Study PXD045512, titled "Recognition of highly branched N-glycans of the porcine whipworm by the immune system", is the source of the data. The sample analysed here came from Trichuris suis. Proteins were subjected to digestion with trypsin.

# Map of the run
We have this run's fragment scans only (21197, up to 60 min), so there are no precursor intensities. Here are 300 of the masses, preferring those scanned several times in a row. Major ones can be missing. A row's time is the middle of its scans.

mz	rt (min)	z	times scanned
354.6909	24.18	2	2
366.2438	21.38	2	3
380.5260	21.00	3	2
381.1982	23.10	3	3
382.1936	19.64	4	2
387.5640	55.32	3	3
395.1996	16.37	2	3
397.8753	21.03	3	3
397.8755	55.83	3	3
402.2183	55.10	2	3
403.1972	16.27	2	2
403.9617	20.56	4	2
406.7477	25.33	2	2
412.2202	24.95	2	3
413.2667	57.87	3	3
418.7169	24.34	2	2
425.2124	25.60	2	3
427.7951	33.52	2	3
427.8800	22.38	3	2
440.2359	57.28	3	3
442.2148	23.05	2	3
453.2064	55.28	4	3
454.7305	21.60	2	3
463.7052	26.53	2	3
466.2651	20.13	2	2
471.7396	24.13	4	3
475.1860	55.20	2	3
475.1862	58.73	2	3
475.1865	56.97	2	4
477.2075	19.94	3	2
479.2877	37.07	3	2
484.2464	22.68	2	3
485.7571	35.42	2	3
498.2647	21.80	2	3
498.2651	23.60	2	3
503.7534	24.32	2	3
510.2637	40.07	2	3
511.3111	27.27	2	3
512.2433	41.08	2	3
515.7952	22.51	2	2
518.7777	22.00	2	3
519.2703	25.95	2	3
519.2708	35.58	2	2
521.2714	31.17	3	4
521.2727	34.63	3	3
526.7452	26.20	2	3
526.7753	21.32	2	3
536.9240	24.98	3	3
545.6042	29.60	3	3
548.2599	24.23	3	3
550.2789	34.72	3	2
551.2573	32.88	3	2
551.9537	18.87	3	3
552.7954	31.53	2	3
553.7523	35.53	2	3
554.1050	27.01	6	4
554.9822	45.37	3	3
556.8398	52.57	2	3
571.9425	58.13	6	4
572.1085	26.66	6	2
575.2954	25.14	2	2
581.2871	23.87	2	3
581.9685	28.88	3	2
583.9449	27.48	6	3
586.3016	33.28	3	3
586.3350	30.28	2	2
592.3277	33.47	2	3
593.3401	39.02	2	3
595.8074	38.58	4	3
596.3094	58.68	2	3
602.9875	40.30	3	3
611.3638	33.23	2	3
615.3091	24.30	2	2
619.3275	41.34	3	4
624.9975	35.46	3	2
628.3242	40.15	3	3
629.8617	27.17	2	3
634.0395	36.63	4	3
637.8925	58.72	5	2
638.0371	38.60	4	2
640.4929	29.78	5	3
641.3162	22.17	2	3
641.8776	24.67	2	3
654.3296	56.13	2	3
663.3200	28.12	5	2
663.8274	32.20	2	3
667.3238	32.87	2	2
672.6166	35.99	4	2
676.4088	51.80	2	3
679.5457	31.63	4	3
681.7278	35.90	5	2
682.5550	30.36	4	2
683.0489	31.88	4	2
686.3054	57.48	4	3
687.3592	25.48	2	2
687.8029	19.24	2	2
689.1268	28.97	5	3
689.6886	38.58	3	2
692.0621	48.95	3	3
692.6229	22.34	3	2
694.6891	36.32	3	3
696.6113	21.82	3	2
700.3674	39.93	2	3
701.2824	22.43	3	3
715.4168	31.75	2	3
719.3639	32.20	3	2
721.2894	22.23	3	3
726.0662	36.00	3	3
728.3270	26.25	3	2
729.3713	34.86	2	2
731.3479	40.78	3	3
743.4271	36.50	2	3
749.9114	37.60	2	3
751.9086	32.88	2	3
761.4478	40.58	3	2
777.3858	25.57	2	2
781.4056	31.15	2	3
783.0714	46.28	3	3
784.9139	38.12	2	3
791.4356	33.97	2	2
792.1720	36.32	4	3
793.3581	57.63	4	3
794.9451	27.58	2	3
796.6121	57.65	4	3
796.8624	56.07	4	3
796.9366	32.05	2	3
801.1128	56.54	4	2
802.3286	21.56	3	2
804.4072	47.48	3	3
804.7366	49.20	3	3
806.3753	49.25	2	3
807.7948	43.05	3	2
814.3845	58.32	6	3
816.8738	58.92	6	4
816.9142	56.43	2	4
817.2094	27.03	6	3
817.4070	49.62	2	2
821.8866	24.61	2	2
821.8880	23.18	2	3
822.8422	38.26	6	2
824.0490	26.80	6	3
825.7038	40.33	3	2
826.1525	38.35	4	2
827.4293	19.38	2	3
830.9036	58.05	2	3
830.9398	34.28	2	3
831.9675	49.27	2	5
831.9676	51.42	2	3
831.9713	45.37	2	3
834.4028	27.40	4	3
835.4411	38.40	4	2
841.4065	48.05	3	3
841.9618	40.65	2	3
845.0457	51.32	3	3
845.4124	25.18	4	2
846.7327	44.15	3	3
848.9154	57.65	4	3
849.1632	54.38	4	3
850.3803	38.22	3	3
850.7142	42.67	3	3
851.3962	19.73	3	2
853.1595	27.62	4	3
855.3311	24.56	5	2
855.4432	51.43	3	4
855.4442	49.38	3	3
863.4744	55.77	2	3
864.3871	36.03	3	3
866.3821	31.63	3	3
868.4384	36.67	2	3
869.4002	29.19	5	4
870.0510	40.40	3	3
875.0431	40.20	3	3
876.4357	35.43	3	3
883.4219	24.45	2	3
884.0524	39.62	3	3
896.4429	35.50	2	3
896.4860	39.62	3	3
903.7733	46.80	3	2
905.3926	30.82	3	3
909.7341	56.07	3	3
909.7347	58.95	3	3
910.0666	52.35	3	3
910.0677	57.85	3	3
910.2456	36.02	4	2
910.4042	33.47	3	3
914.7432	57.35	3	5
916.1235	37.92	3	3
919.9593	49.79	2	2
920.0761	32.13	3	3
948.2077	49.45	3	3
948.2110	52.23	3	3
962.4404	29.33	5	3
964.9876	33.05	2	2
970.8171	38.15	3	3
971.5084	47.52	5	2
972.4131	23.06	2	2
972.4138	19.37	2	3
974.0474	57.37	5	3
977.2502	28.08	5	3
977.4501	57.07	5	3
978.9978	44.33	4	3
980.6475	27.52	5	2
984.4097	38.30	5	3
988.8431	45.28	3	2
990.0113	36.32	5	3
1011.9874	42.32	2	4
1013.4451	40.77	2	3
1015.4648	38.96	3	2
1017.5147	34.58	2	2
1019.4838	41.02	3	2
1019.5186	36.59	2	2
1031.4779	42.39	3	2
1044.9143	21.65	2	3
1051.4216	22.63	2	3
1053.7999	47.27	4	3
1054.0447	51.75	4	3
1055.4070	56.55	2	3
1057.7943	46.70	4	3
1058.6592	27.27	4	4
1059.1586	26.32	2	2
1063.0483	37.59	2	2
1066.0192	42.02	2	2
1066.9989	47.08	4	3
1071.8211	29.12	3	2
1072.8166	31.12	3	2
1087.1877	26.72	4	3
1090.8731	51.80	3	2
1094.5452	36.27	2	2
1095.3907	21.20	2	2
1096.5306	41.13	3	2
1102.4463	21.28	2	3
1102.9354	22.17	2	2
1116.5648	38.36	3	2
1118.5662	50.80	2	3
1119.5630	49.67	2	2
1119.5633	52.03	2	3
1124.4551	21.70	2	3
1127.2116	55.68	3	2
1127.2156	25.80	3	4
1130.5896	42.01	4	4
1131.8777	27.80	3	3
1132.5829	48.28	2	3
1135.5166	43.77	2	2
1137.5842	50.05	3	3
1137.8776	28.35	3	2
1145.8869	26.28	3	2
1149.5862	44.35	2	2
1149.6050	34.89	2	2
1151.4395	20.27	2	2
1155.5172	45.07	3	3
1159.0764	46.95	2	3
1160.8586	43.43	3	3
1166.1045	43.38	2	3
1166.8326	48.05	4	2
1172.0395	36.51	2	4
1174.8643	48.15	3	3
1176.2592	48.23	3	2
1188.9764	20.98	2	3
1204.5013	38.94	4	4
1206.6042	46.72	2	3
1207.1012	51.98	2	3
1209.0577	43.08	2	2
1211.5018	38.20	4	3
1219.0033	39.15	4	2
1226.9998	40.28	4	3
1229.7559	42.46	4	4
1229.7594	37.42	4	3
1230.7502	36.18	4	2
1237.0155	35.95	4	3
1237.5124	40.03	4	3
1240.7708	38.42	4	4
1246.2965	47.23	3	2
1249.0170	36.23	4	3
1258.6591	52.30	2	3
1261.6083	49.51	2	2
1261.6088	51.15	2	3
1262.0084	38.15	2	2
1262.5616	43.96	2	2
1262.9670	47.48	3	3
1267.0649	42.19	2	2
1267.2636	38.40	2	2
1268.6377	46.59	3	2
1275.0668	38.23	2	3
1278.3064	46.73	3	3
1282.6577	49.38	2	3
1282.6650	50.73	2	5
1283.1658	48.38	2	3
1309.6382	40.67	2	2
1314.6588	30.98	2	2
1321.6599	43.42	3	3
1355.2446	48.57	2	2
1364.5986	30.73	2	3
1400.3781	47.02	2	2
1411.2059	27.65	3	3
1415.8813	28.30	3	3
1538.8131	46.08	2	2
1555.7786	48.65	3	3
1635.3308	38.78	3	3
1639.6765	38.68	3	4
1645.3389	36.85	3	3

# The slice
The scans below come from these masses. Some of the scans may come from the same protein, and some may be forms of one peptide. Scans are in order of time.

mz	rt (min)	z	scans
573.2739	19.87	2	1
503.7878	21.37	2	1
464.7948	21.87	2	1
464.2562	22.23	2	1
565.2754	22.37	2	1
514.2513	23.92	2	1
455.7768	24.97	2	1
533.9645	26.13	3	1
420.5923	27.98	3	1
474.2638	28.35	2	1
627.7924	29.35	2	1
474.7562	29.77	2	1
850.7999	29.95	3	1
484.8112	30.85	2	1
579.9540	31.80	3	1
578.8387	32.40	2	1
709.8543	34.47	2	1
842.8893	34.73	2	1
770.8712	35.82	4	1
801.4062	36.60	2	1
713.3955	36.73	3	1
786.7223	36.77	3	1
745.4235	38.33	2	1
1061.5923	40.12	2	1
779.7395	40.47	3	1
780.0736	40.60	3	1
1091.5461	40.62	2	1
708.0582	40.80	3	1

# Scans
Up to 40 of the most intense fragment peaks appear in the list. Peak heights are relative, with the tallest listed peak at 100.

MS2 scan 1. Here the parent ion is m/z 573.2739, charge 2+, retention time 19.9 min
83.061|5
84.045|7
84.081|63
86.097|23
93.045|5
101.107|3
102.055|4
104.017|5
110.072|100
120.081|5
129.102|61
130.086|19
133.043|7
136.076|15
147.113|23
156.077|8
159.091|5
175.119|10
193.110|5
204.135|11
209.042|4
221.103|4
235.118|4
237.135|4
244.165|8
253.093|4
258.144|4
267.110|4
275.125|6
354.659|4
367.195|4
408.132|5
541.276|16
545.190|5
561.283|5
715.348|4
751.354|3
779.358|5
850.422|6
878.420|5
Peptide candidates:
1. RFEQM(+15.99)AYGK	99%
Labelled peaks: 147.113 y1, 204.135 y2, 367.195 y3, 561.283 b4, 354.659 b5++, 779.358 b6, 129.102 y1-H2O, 130.086 y1-NH3, 715.348 b6-CH4SO, 878.420 b7-CH4SO, 751.354 a6, 541.276 precursor-CH4SO++, 84.045 imm. E-H2O, 84.081 imm. K-NH3, 101.107 imm. K, 102.055 imm. E, 120.081 imm. F, 136.076 imm. Y

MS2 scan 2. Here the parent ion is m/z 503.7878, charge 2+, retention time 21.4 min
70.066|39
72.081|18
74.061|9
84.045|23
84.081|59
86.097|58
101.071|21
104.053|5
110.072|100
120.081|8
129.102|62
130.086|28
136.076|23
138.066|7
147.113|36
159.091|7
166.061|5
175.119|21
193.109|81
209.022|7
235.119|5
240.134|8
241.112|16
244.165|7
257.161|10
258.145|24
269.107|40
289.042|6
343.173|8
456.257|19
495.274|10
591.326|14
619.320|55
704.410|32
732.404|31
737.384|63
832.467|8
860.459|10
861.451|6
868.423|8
Peptide candidates:
1. RGEIYLQK	90%
Labelled peaks: 147.113 y1, 343.173 b3, 456.257 b4, 619.320 b5, 732.404 b6, 860.459 b7, 129.102 y1-H2O, 130.086 y1-NH3, 257.161 y2-H2O, 258.145 y2-NH3, 591.326 a5, 704.410 a6, 832.467 a7, 495.274 precursor-NH3++, 84.045 imm. E-H2O, 84.081 imm. K-NH3, 86.097 imm. L/I, 101.071 imm. Q, 136.076 imm. Y

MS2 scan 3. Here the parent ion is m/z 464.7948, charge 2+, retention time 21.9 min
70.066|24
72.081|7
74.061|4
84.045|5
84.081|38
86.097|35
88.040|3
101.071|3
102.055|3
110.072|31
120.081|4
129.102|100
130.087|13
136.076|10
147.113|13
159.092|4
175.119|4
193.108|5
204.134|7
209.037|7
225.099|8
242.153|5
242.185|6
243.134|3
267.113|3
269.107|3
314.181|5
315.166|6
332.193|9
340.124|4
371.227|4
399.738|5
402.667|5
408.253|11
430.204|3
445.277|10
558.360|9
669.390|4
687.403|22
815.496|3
Peptide candidates:
1. LKEILQGK	99%
Labelled peaks: 147.113 y1, 204.134 y2, 332.193 y3, 445.277 y4, 558.360 y5, 687.403 y6, 815.496 y7, 408.253 y7++, 242.185 b2, 371.227 b3, 129.102 y1-H2O, 130.087 y1-NH3, 314.181 y3-H2O, 315.166 y3-NH3, 669.390 y6-H2O, 399.738 y7-NH3++, 84.045 imm. E-H2O, 84.081 imm. K-NH3, 86.097 imm. L/I, 101.071 imm. Q, 102.055 imm. E

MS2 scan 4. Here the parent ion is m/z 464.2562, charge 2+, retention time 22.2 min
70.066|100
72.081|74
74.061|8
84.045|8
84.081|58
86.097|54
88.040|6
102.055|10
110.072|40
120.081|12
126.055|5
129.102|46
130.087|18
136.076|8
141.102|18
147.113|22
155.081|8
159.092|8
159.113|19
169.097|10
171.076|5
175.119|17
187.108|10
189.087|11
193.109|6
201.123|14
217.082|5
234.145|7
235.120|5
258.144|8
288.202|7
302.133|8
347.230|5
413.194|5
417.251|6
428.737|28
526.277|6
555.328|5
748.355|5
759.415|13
Peptide candidates:
1. APGFAHLSK	99%
Labelled peaks: 147.113 y1, 234.145 y2, 347.230 y3, 555.328 y5, 759.415 y7, 428.737 y8++, 169.097 b2, 129.102 y1-H2O, 130.087 y1-NH3, 141.102 a2, 155.081 internal PG, 201.123 internal LS, 413.194 internal GFAH, 70.066 imm. P, 84.081 imm. K-NH3, 86.097 imm. L/I, 110.072 imm. H, 120.081 imm. F

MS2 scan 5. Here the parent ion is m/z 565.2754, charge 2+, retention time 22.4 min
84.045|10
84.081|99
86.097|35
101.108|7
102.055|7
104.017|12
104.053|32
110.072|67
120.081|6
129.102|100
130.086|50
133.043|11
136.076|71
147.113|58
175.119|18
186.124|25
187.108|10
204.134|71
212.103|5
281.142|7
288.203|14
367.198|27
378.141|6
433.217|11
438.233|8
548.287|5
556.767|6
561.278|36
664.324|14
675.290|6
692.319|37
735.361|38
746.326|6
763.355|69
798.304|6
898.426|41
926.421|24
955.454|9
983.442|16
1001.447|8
Relative to scan 1, the neutral mass is about 16.00 Da lighter. Recurring here: that scan's b4, y1, y2 and y3. Moved by the same mass: scan 1's b6 to 763.355.
Peptide candidates:
1. RFEQMAYGK	99%
Labelled peaks: 147.113 y1, 204.134 y2, 367.198 y3, 438.233 y4, 433.217 b3, 561.278 b4, 281.142 b4++, 692.319 b5, 763.355 b6, 926.421 b7, 983.442 b8, 129.102 y1-H2O, 130.086 y1-NH3, 186.124 y2-H2O, 187.108 y2-NH3, 675.290 b5-NH3, 746.326 b6-NH3, 664.324 a5, 735.361 a6, 898.426 a7, 556.767 precursor-NH3++, 84.045 imm. E-H2O, 84.081 imm. K-NH3, 101.108 imm. K, 102.055 imm. E, 104.053 imm. M, 120.081 imm. F, 136.076 imm. Y

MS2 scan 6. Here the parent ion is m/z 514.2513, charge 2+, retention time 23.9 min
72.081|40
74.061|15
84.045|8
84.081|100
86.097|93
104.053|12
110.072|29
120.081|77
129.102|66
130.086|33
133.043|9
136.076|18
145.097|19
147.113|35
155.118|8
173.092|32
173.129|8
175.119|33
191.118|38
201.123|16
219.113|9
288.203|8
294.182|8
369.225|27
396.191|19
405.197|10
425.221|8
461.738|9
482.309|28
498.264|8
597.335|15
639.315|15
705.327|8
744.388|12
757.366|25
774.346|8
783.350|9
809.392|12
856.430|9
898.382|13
Peptide candidates: no peptide assigned

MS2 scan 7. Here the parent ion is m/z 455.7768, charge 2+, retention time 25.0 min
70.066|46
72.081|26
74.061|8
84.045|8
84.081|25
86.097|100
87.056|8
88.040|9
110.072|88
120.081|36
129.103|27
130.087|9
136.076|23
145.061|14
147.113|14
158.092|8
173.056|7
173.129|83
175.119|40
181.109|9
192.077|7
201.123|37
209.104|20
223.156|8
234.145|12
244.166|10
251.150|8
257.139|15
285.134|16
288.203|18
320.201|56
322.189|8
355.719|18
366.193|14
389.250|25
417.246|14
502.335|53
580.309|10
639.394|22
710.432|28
Peptide candidates:
1. SLAHLTLR	99%
Labelled peaks: 175.119 y1, 288.203 y2, 389.250 y3, 502.335 y4, 639.394 y5, 320.201 y5++, 710.432 y6, 355.719 y6++, 201.123 b2, 158.092 y1-NH3, 173.129 a2, 244.166 a3, 181.109 internal AH-CO, 209.104 internal AH, 223.156 internal HL-CO, 251.150 internal HL, 322.189 internal LAH, 74.061 imm. T, 86.097 imm. L/I, 110.072 imm. H

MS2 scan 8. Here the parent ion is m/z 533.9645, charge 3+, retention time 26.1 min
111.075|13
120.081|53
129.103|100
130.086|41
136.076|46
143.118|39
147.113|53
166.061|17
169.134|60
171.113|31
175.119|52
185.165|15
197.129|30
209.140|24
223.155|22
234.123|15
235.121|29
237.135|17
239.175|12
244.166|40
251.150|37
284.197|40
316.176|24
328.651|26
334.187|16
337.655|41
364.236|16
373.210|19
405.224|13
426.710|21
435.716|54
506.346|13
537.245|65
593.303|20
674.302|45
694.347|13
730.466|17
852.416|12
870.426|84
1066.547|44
Peptide candidates:
1. GLLLHPVPVHTTC(+57.02)R	99%
Labelled peaks: 175.119 y1, 537.245 y4, 674.302 y5, 337.655 y5++, 870.426 y7, 435.716 y7++, 1066.547 y9, 171.113 b2, 284.197 b3, 730.466 b7, 328.651 y5-H2O++, 852.416 y7-H2O, 426.710 y7-H2O++, 593.303 y10-H2O++, 143.118 a2, 169.134 internal PV-CO, 197.129 internal PV, 209.140 internal VH-CO, 223.155 internal LH-CO, 235.121 internal HP, 237.135 internal VH, 251.150 internal LH, 334.187 internal HPV, 364.236 internal LLH

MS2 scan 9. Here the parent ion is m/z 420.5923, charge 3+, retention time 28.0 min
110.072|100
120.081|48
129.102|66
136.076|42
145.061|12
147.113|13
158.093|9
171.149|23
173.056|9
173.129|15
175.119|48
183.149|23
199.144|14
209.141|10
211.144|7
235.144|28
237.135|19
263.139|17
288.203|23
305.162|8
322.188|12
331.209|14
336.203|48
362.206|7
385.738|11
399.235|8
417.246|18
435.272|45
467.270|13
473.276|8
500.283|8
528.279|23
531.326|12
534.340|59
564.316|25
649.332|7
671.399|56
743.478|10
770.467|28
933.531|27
Peptide candidates:
1. KVVYVHVLFR	99%
Labelled peaks: 175.119 y1, 322.188 y2, 435.272 y3, 534.340 y4, 671.399 y5, 336.203 y5++, 770.467 y6, 385.738 y6++, 933.531 y7, 467.270 y7++, 158.093 y1-NH3, 305.162 y2-NH3, 211.144 b2-NH3, 473.276 b4-NH3, 171.149 internal VV-CO, 199.144 internal VV, 209.141 internal VH-CO, 235.144 internal VY-CO, 237.135 internal VH, 263.139 internal VY, 362.206 internal VVY, 110.072 imm. H, 120.081 imm. F, 136.076 imm. Y

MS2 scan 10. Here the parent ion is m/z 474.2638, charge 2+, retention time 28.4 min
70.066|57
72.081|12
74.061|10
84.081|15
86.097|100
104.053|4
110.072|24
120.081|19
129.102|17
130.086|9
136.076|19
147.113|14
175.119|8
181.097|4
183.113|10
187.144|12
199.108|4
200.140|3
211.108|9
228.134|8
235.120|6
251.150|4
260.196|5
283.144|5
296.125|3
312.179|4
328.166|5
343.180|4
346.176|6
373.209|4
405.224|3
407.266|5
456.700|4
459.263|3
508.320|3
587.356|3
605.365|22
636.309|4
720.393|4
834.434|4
Peptide candidates:
1. LNDPTFLK	99%
Labelled peaks: 147.113 y1, 260.196 y2, 407.266 y3, 605.365 y5, 720.393 y6, 834.434 y7, 228.134 b2, 129.102 y1-H2O, 130.086 y1-NH3, 587.356 y5-H2O, 211.108 b2-NH3, 200.140 a2, 181.097 internal PT-H2O, 199.108 internal PT, 328.166 internal PTF-H2O, 346.176 internal PTF, 459.263 internal PTFL, 70.066 imm. P, 74.061 imm. T, 84.081 imm. K-NH3, 86.097 imm. L/I, 120.081 imm. F

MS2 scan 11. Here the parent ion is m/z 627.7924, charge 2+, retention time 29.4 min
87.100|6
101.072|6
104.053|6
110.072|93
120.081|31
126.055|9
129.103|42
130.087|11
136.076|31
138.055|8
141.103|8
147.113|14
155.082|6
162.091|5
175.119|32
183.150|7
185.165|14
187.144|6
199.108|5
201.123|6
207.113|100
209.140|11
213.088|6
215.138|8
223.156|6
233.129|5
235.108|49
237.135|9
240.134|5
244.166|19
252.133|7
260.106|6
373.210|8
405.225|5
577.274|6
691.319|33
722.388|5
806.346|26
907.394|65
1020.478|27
Peptide candidates:
1. SFITDNC(+57.02)LER	99%
Labelled peaks: 175.119 y1, 577.274 y4, 691.319 y5, 806.346 y6, 907.394 y7, 1020.478 y8, 235.108 b2, 207.113 a2, 187.144 internal IT-CO, 215.138 internal IT, 120.081 imm. F

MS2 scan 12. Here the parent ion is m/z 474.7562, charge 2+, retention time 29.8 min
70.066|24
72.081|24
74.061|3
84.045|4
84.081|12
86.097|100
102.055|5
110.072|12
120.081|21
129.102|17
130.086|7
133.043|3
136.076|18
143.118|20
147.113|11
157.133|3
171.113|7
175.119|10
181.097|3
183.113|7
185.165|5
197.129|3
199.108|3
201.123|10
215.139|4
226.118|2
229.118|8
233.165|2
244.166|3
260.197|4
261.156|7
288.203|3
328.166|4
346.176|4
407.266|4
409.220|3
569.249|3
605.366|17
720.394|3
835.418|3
Peptide candidates:
1. LDDPTFLK	99%
Labelled peaks: 147.113 y1, 260.197 y2, 407.266 y3, 605.366 y5, 720.394 y6, 835.418 y7, 229.118 b2, 129.102 y1-H2O, 130.086 y1-NH3, 201.123 a2, 171.113 internal PT-CO, 181.097 internal PT-H2O, 199.108 internal PT, 328.166 internal PTF-H2O, 346.176 internal PTF, 70.066 imm. P, 74.061 imm. T, 84.081 imm. K-NH3, 86.097 imm. L/I, 120.081 imm. F

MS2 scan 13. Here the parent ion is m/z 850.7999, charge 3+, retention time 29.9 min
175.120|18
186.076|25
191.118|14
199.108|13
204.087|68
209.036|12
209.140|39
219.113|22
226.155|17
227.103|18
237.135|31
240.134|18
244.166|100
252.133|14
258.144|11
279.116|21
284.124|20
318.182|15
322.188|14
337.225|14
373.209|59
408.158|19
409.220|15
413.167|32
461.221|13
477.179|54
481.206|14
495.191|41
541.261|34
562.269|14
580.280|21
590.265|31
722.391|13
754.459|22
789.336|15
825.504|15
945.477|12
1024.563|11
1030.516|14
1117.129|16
Peptide candidates:
1. FAVALTTQGHHVTTFLAPTRPGVK with an M+1 precursor	50%
2. FAVALTTQ(+0.98)GHHVTTFLAPTRPGVK	10%
Either deamidation, or the instrument picked a heavier isotope.
Labelled peaks for the first candidate: 754.459 y7, 825.504 y8, 1024.563 y19++, 219.113 b2, 318.182 b3, 191.118 a2

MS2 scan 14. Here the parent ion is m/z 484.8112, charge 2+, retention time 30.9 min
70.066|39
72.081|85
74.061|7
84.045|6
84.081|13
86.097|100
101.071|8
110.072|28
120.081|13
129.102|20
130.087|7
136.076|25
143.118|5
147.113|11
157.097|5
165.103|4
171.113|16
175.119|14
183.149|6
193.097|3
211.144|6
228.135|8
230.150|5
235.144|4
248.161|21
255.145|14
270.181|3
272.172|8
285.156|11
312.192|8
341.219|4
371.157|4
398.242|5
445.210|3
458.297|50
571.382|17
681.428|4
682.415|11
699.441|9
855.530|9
Peptide candidates:
1. LGVQLPITK	99%
Labelled peaks: 147.113 y1, 248.161 y2, 458.297 y4, 571.382 y5, 699.441 y6, 855.530 y8, 171.113 b2, 270.181 b3, 398.242 b4, 129.102 y1-H2O, 130.087 y1-NH3, 230.150 y2-H2O, 681.428 y6-H2O, 682.415 y6-NH3, 341.219 y6-H2O++, 143.118 a2, 157.097 internal GV, 183.149 internal LP-CO, 211.144 internal LP, 228.135 internal VQ, 285.156 internal GVQ, 312.192 internal PIT, 70.066 imm. P, 72.081 imm. V, 74.061 imm. T, 84.045 imm. Q-NH3, 84.081 imm. K-NH3, 86.097 imm. L/I, 101.071 imm. Q

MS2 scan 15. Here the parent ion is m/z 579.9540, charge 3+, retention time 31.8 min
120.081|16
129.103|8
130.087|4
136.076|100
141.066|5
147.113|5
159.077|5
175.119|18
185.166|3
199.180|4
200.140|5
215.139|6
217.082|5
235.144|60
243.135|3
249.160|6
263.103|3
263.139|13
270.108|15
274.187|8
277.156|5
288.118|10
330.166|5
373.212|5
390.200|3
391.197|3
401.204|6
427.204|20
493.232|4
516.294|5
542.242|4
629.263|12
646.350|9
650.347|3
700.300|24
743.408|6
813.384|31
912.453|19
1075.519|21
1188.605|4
Peptide candidates:
1. YVASEIYVLASDHDR	99%
Labelled peaks: 175.119 y1, 427.204 y3, 629.263 y5, 700.300 y6, 813.384 y7, 912.453 y8, 1075.519 y9, 1188.605 y10, 263.139 b2, 263.103 y4-NH3++, 235.144 a2, 141.066 internal AS-H2O, 159.077 internal AS, 215.139 internal EI-CO, 217.082 internal SE, 243.135 internal EI, 249.160 internal IY-CO, 270.108 internal ASE-H2O, 277.156 internal IY, 288.118 internal ASE, 330.166 internal SEI, 401.204 internal ASEI, 493.232 internal SEIY, 136.076 imm. Y

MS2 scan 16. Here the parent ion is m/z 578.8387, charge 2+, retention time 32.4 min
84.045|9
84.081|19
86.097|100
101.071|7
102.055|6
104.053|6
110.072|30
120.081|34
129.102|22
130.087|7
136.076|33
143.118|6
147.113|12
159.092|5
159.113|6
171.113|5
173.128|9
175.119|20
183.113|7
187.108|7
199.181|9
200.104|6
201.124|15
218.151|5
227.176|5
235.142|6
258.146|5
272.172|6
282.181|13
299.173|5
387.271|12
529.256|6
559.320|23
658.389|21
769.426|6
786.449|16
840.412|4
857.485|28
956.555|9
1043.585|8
Peptide candidates:
1. ISVAQVGDVLR	99%
Labelled peaks: 175.119 y1, 387.271 y3, 559.320 y5, 658.389 y6, 786.449 y7, 857.485 y8, 956.555 y9, 1043.585 y10, 201.124 b2, 769.426 y7-NH3, 183.113 b2-H2O, 282.181 b3-H2O, 173.128 a2, 143.118 internal VA-CO, 159.113 internal SV-CO, 171.113 internal VA, 187.108 internal SV, 200.104 internal AQ, 258.146 internal SVA, 299.173 internal VAQ, 84.045 imm. Q-NH3, 86.097 imm. L/I, 101.071 imm. Q

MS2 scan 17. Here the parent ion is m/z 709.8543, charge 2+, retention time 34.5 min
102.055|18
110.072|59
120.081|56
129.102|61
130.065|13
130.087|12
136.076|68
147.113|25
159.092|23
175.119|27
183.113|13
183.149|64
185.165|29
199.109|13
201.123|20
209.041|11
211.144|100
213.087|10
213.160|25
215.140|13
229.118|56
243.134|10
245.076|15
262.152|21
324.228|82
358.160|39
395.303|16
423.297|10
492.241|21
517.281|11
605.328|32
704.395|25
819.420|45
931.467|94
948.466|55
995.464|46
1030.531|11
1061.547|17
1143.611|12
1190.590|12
Peptide candidates:
1. LDELEDVLTESR	99%
Labelled peaks: 175.119 y1, 262.152 y2, 492.241 y4, 605.328 y5, 704.395 y6, 819.420 y7, 948.466 y8, 1061.547 y9, 1190.590 y10, 229.118 b2, 358.160 b3, 201.123 a2, 102.055 imm. E

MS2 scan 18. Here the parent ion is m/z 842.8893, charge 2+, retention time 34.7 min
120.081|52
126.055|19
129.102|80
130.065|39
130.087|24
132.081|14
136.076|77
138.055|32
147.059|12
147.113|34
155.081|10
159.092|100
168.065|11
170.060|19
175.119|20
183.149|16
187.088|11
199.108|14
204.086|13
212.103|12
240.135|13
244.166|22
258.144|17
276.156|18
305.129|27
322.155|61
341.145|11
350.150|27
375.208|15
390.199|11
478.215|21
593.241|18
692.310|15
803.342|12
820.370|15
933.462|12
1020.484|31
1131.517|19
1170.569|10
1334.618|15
Peptide candidates:
1. WYWQSIQVDSDEK with an M+1 precursor	99%
Labelled peaks: 147.113 y1, 276.156 y2, 478.215 y4, 593.241 y5, 692.310 y6, 820.370 y7, 933.462 y8, 1020.484 y9, 1334.618 y11, 350.150 b2, 129.102 y1-H2O, 130.087 y1-NH3, 258.144 y2-H2O, 803.342 y7-NH3, 1131.517 y10-NH3, 322.155 a2, 136.076 imm. Y, 159.092 imm. W

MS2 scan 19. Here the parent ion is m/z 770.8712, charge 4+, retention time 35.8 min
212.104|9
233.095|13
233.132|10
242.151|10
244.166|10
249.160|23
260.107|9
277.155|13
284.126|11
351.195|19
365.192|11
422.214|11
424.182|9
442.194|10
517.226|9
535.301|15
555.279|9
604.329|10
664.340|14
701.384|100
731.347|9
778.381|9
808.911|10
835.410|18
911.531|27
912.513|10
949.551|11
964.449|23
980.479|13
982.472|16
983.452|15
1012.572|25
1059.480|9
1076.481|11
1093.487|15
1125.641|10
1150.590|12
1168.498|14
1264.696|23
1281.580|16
Peptide candidates:
1. NLHGIENGEEC(+57.02)WTFMHITPIPGESALK	99%
Labelled peaks: 604.329 y6, 701.384 y7, 351.195 y7++, 911.531 y9, 1012.572 y10, 1125.641 y11, 365.192 b3, 422.214 b4, 535.301 b5, 664.340 b6, 778.381 b7, 835.410 b8, 964.449 b9, 1093.487 b10, 1076.481 b10-NH3, 284.126 internal PGE, 442.194 internal PGESA, 517.226 internal TFMH, 555.279 internal PGESAL

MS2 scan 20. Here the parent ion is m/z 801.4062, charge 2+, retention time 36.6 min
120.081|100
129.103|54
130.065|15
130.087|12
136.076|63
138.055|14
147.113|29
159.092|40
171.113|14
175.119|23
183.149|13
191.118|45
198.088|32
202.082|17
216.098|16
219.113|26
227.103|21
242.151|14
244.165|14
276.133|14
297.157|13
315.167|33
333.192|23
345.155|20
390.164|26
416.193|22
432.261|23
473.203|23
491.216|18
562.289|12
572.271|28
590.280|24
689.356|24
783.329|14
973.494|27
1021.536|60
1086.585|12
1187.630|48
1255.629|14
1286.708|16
Peptide candidates:
1. AFQSFPEYTVVWK	99%
Labelled peaks: 147.113 y1, 333.192 y2, 432.261 y3, 1021.536 y8, 1255.629 y10, 219.113 b2, 129.103 y1-H2O, 130.087 y1-NH3, 416.193 b4-H2O, 191.118 a2, 198.088 internal QS-H2O, 216.098 internal QS, 227.103 internal PE, 276.133 internal FQ, 390.164 internal PEY, 491.216 internal PEYT, 590.280 internal PEYTV, 120.081 imm. F, 136.076 imm. Y, 159.092 imm. W

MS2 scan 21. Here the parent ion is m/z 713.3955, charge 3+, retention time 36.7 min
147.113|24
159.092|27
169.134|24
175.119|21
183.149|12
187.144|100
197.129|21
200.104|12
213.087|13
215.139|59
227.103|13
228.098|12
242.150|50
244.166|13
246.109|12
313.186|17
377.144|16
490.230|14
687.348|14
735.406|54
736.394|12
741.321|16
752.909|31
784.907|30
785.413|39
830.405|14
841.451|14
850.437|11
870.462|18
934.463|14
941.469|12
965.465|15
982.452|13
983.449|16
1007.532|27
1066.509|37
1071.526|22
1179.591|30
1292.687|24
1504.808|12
Peptide candidates:
1. TLLQLPVSTLHQEM(+15.99)ELLR with an M+1 precursor	90%
Labelled peaks: 175.119 y1, 934.463 y7, 1071.526 y8, 784.907 y13++, 841.451 y14++, 215.139 b2, 870.462 y7-CH4SO, 1007.532 y8-CH4SO, 1504.808 y13-CH4SO, 752.909 y13-CH4SO++, 197.129 b2-H2O, 187.144 a2, 785.413 y13++ isotope

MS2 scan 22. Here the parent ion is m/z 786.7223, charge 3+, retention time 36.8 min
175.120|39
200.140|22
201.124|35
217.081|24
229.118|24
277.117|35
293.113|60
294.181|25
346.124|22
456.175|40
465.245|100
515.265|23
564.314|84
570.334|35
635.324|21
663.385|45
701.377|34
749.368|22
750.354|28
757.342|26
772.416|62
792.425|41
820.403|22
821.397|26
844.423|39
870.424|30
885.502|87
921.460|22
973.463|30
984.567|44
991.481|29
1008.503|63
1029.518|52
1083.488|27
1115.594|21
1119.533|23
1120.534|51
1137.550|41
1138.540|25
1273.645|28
Peptide candidates:
1. FPNKEDLFEVESEEVVGNFK with an M+2 precursor	99%
Labelled peaks: 294.181 y2, 465.245 y4, 564.314 y5, 663.385 y6, 792.425 y7, 921.460 y8, 1008.503 y9, 1137.550 y10, 844.423 b7, 991.481 b8, 1120.534 b9, 1119.533 y10-H2O, 973.463 b8-H2O, 346.124 internal ESE

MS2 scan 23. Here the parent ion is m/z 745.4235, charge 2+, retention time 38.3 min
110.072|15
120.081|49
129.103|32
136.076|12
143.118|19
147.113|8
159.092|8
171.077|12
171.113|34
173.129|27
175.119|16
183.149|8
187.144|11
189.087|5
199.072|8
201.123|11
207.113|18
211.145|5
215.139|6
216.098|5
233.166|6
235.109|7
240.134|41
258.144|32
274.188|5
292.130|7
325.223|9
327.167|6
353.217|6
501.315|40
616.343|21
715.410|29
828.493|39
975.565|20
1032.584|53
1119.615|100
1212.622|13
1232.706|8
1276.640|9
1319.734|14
Peptide candidates:
1. VASISGFLVDNIVR	99%
Labelled peaks: 175.119 y1, 274.188 y2, 501.315 y4, 616.343 y5, 715.410 y6, 828.493 y7, 975.565 y8, 1032.584 y9, 1119.615 y10, 1232.706 y11, 1319.734 y12, 171.113 b2, 258.144 b3, 240.134 b3-H2O, 353.217 b4-H2O, 143.118 a2, 173.129 internal SI-CO, 201.123 internal SI, 292.130 internal SGF, 120.081 imm. F

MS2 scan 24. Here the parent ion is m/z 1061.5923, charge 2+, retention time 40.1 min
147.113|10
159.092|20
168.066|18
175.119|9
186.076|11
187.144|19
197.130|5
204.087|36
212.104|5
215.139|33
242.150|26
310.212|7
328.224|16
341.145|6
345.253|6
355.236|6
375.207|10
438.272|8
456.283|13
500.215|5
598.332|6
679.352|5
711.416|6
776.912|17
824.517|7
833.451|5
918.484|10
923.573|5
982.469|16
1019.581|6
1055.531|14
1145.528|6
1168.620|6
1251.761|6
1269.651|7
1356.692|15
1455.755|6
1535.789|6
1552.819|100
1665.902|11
Peptide candidates:
1. TLLQLPVSTLHQEMELLR with an M+1 precursor	99%
Labelled peaks: 175.119 y1, 1055.531 y8, 1168.620 y9, 1356.692 y11, 1455.755 y12, 1552.819 y13, 776.912 y13++, 1665.902 y14, 833.451 y14++, 215.139 b2, 328.224 b3, 456.283 b4, 1535.789 y13-NH3, 197.130 b2-H2O, 310.212 b3-H2O, 438.272 b4-H2O, 187.144 a2, 242.150 internal LQ, 355.236 internal LLQ

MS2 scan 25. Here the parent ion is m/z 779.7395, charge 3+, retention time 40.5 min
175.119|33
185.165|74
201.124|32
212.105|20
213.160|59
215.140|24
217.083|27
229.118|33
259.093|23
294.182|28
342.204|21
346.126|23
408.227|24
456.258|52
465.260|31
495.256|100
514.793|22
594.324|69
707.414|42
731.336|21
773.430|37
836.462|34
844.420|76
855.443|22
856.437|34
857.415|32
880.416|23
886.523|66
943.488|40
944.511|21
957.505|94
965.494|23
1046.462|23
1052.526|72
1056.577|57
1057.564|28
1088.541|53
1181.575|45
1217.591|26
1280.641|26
Peptide candidates:
1. FPNKEDLIVVESEEIVSNFK with an M+1 precursor	99%
Labelled peaks: 294.182 y2, 408.227 y3, 495.256 y4, 594.324 y5, 707.414 y6, 836.462 y7, 965.494 y8, 1052.526 y9, 1181.575 y10, 1280.641 y11, 731.336 b6, 844.420 b7, 957.505 b8, 1056.577 b9, 185.165 internal IV-CO, 201.124 internal DL-CO, 212.105 internal PN, 213.160 internal IV, 217.083 internal ES, 229.118 internal DL, 259.093 internal EE, 342.204 internal DLI, 346.126 internal ESE

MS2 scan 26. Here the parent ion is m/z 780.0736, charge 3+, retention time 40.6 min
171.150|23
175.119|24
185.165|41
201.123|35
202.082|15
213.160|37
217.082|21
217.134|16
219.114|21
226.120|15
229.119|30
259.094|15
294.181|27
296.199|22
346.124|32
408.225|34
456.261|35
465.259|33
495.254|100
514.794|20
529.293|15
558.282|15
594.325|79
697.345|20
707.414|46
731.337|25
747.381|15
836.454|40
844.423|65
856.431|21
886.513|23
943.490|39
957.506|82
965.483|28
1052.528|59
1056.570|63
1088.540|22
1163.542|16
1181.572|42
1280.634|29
Peptide candidates:
1. FPNKEDLIVVESEEIVSNFK with an M+2 precursor	99%
Labelled peaks: 294.181 y2, 408.225 y3, 495.254 y4, 594.325 y5, 707.414 y6, 836.454 y7, 1052.528 y9, 1181.572 y10, 1280.634 y11, 731.337 b6, 844.423 b7, 957.506 b8, 1056.570 b9, 217.134 a2, 185.165 internal IV-CO, 201.123 internal DL-CO, 202.082 internal SN, 213.160 internal IV, 217.082 internal ES, 229.119 internal DL, 259.094 internal EE, 346.124 internal ESE

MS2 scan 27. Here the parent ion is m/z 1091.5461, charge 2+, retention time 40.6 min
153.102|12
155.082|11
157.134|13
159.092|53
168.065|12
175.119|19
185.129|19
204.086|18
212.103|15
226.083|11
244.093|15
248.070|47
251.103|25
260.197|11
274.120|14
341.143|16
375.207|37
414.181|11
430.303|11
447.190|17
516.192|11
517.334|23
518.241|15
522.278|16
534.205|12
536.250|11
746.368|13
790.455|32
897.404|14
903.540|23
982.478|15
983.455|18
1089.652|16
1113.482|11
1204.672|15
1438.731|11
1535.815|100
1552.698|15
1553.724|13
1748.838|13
Peptide candidates:
1. AISC(+57.02)SQPSFDSVIC(+57.02)ISGILK	99%
Labelled peaks: 260.197 y2, 430.303 y4, 517.334 y5, 790.455 y7, 903.540 y8, 1089.652 y10, 1204.672 y11, 1535.815 y14, 185.129 b2, 1552.698 b14, 414.181 b4-H2O, 157.134 a2, 447.190 internal PSFD

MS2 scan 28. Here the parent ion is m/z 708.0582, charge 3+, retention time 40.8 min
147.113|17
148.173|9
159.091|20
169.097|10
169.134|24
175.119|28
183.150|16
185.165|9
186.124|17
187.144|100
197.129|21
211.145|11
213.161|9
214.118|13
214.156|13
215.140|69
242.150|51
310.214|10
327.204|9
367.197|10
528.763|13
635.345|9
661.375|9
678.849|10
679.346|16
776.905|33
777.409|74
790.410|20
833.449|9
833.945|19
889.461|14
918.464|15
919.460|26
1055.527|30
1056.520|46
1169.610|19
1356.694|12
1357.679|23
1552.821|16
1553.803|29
Peptide candidates:
1. TLLQLPVSTLHQ(+0.98)EMELLR	98%
Labelled peaks: 175.119 y1, 661.375 y5, 790.410 y6, 919.460 y7, 1056.520 y8, 528.763 y8++, 1169.610 y9, 1357.679 y11, 679.346 y11++, 1553.803 y13, 777.409 y13++, 833.945 y14++, 215.140 b2, 889.461 y15-NH3++, 197.129 b2-H2O, 310.214 b3-H2O, 187.144 a2, 183.150 internal LP-CO, 211.145 internal LP, 214.156 internal LQ-CO, 242.150 internal LQ

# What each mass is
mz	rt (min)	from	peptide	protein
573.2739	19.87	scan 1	RFEQM(+15.99)AYGK	glucuronosyltransferase (A0A085MXI7)
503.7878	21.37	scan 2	RGEIYLQK	EGF-like domain-containing protein (A0A085N625)
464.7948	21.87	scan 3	LKEILQGK	EGF-like domain-containing protein (A0A085N625)
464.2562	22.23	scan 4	APGFAHLSK	Complex I-49kD (A0A085LL97)
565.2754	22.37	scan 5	RFEQMAYGK	glucuronosyltransferase (A0A085MXI7)
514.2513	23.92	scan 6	not assigned	-
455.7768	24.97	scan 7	SLAHLTLR	Histidine acid phosphatase (A0A085MB15)
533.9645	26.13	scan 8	GLLLHPVPVHTTC(+57.02)R	Histidine acid phosphatase (A0A085MB15)
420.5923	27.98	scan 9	KVVYVHVLFR	Histidine acid phosphatase (A0A085MB15)
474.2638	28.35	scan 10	LNDPTFLK	glucuronosyltransferase (A0A085MXI7)
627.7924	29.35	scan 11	SFITDNC(+57.02)LER	EGF-like domain-containing protein (A0A085N625)
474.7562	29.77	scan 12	LDDPTFLK	glucuronosyltransferase (A0A085MXI7)
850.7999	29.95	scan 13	FAVALTTQGHHVTTFLAPTRPGVK with an M+1 precursor (uncertain)	glucuronosyltransferase (A0A085MXI7), if the peptide is right
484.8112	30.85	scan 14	LGVQLPITK	glucuronosyltransferase (A0A085MXI7)
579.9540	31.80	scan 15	YVASEIYVLASDHDR	Histidine acid phosphatase (A0A085MB15)
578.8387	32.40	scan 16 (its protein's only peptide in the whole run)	ISVAQVGDVLR	EF-hand domain-containing protein (A0A085LQW9) (rests on one peptide)
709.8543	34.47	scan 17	LDELEDVLTESR	Complex I-49kD (A0A085LL97)
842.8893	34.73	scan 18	WYWQSIQVDSDEK with an M+1 precursor	Histidine acid phosphatase (A0A085MB15)
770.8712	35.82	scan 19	NLHGIENGEEC(+57.02)WTFMHITPIPGESALK	EGF-like domain-containing protein (A0A085N625)
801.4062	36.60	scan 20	AFQSFPEYTVVWK	glucuronosyltransferase (A0A085MXI7)
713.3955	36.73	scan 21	TLLQLPVSTLHQEM(+15.99)ELLR with an M+1 precursor	glucuronosyltransferase (A0A085MXI7)
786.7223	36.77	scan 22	FPNKEDLFEVESEEVVGNFK with an M+2 precursor	glucuronosyltransferase (A0A085MXI7)
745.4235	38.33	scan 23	VASISGFLVDNIVR	Histidine acid phosphatase (A0A085MB15)
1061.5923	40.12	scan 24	TLLQLPVSTLHQEMELLR with an M+1 precursor	glucuronosyltransferase (A0A085MXI7)
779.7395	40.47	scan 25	FPNKEDLIVVESEEIVSNFK with an M+1 precursor	glucuronosyltransferase (A0A085MXI7)
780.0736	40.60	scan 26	FPNKEDLIVVESEEIVSNFK with an M+2 precursor	glucuronosyltransferase (A0A085MXI7)
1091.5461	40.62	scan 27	AISC(+57.02)SQPSFDSVIC(+57.02)ISGILK	EGF-like domain-containing protein (A0A085N625)
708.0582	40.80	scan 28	TLLQLPVSTLHQ(+0.98)EMELLR	glucuronosyltransferase (A0A085MXI7)

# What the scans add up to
- Scans 1, 5, 10, 12, 14, 20, 21, 22, 24, 25, 26 and 28: 8 peptides of glucuronosyltransferase (M514_07687, A0A085MXI7). These scans cover residues 73-92, 223-240, 344-351, 419-427, 511-530, 769-789 and 909-917 of its 962 residues. Scan 13 may belong here too.
- Scans 2, 3, 11, 19 and 27: 5 peptides of EGF-like domain-containing protein (M514_06328, A0A085N625). These scans cover residues 97-123, 150-157, 163-172 and 223-250 of its 466 residues.
- Scans 4 and 17: 2 peptides of Complex I-49kD (M513_13383, A0A085LL97). These scans cover residues 268-279 and 439-447 of its 476 residues.
- Scans 7, 8, 9, 15, 18 and 23: 6 peptides of Histidine acid phosphatase (M513_04754, A0A085MB15). These scans cover residues 50-59, 120-134, 158-171, 288-314 and 407-414 of its 431 residues.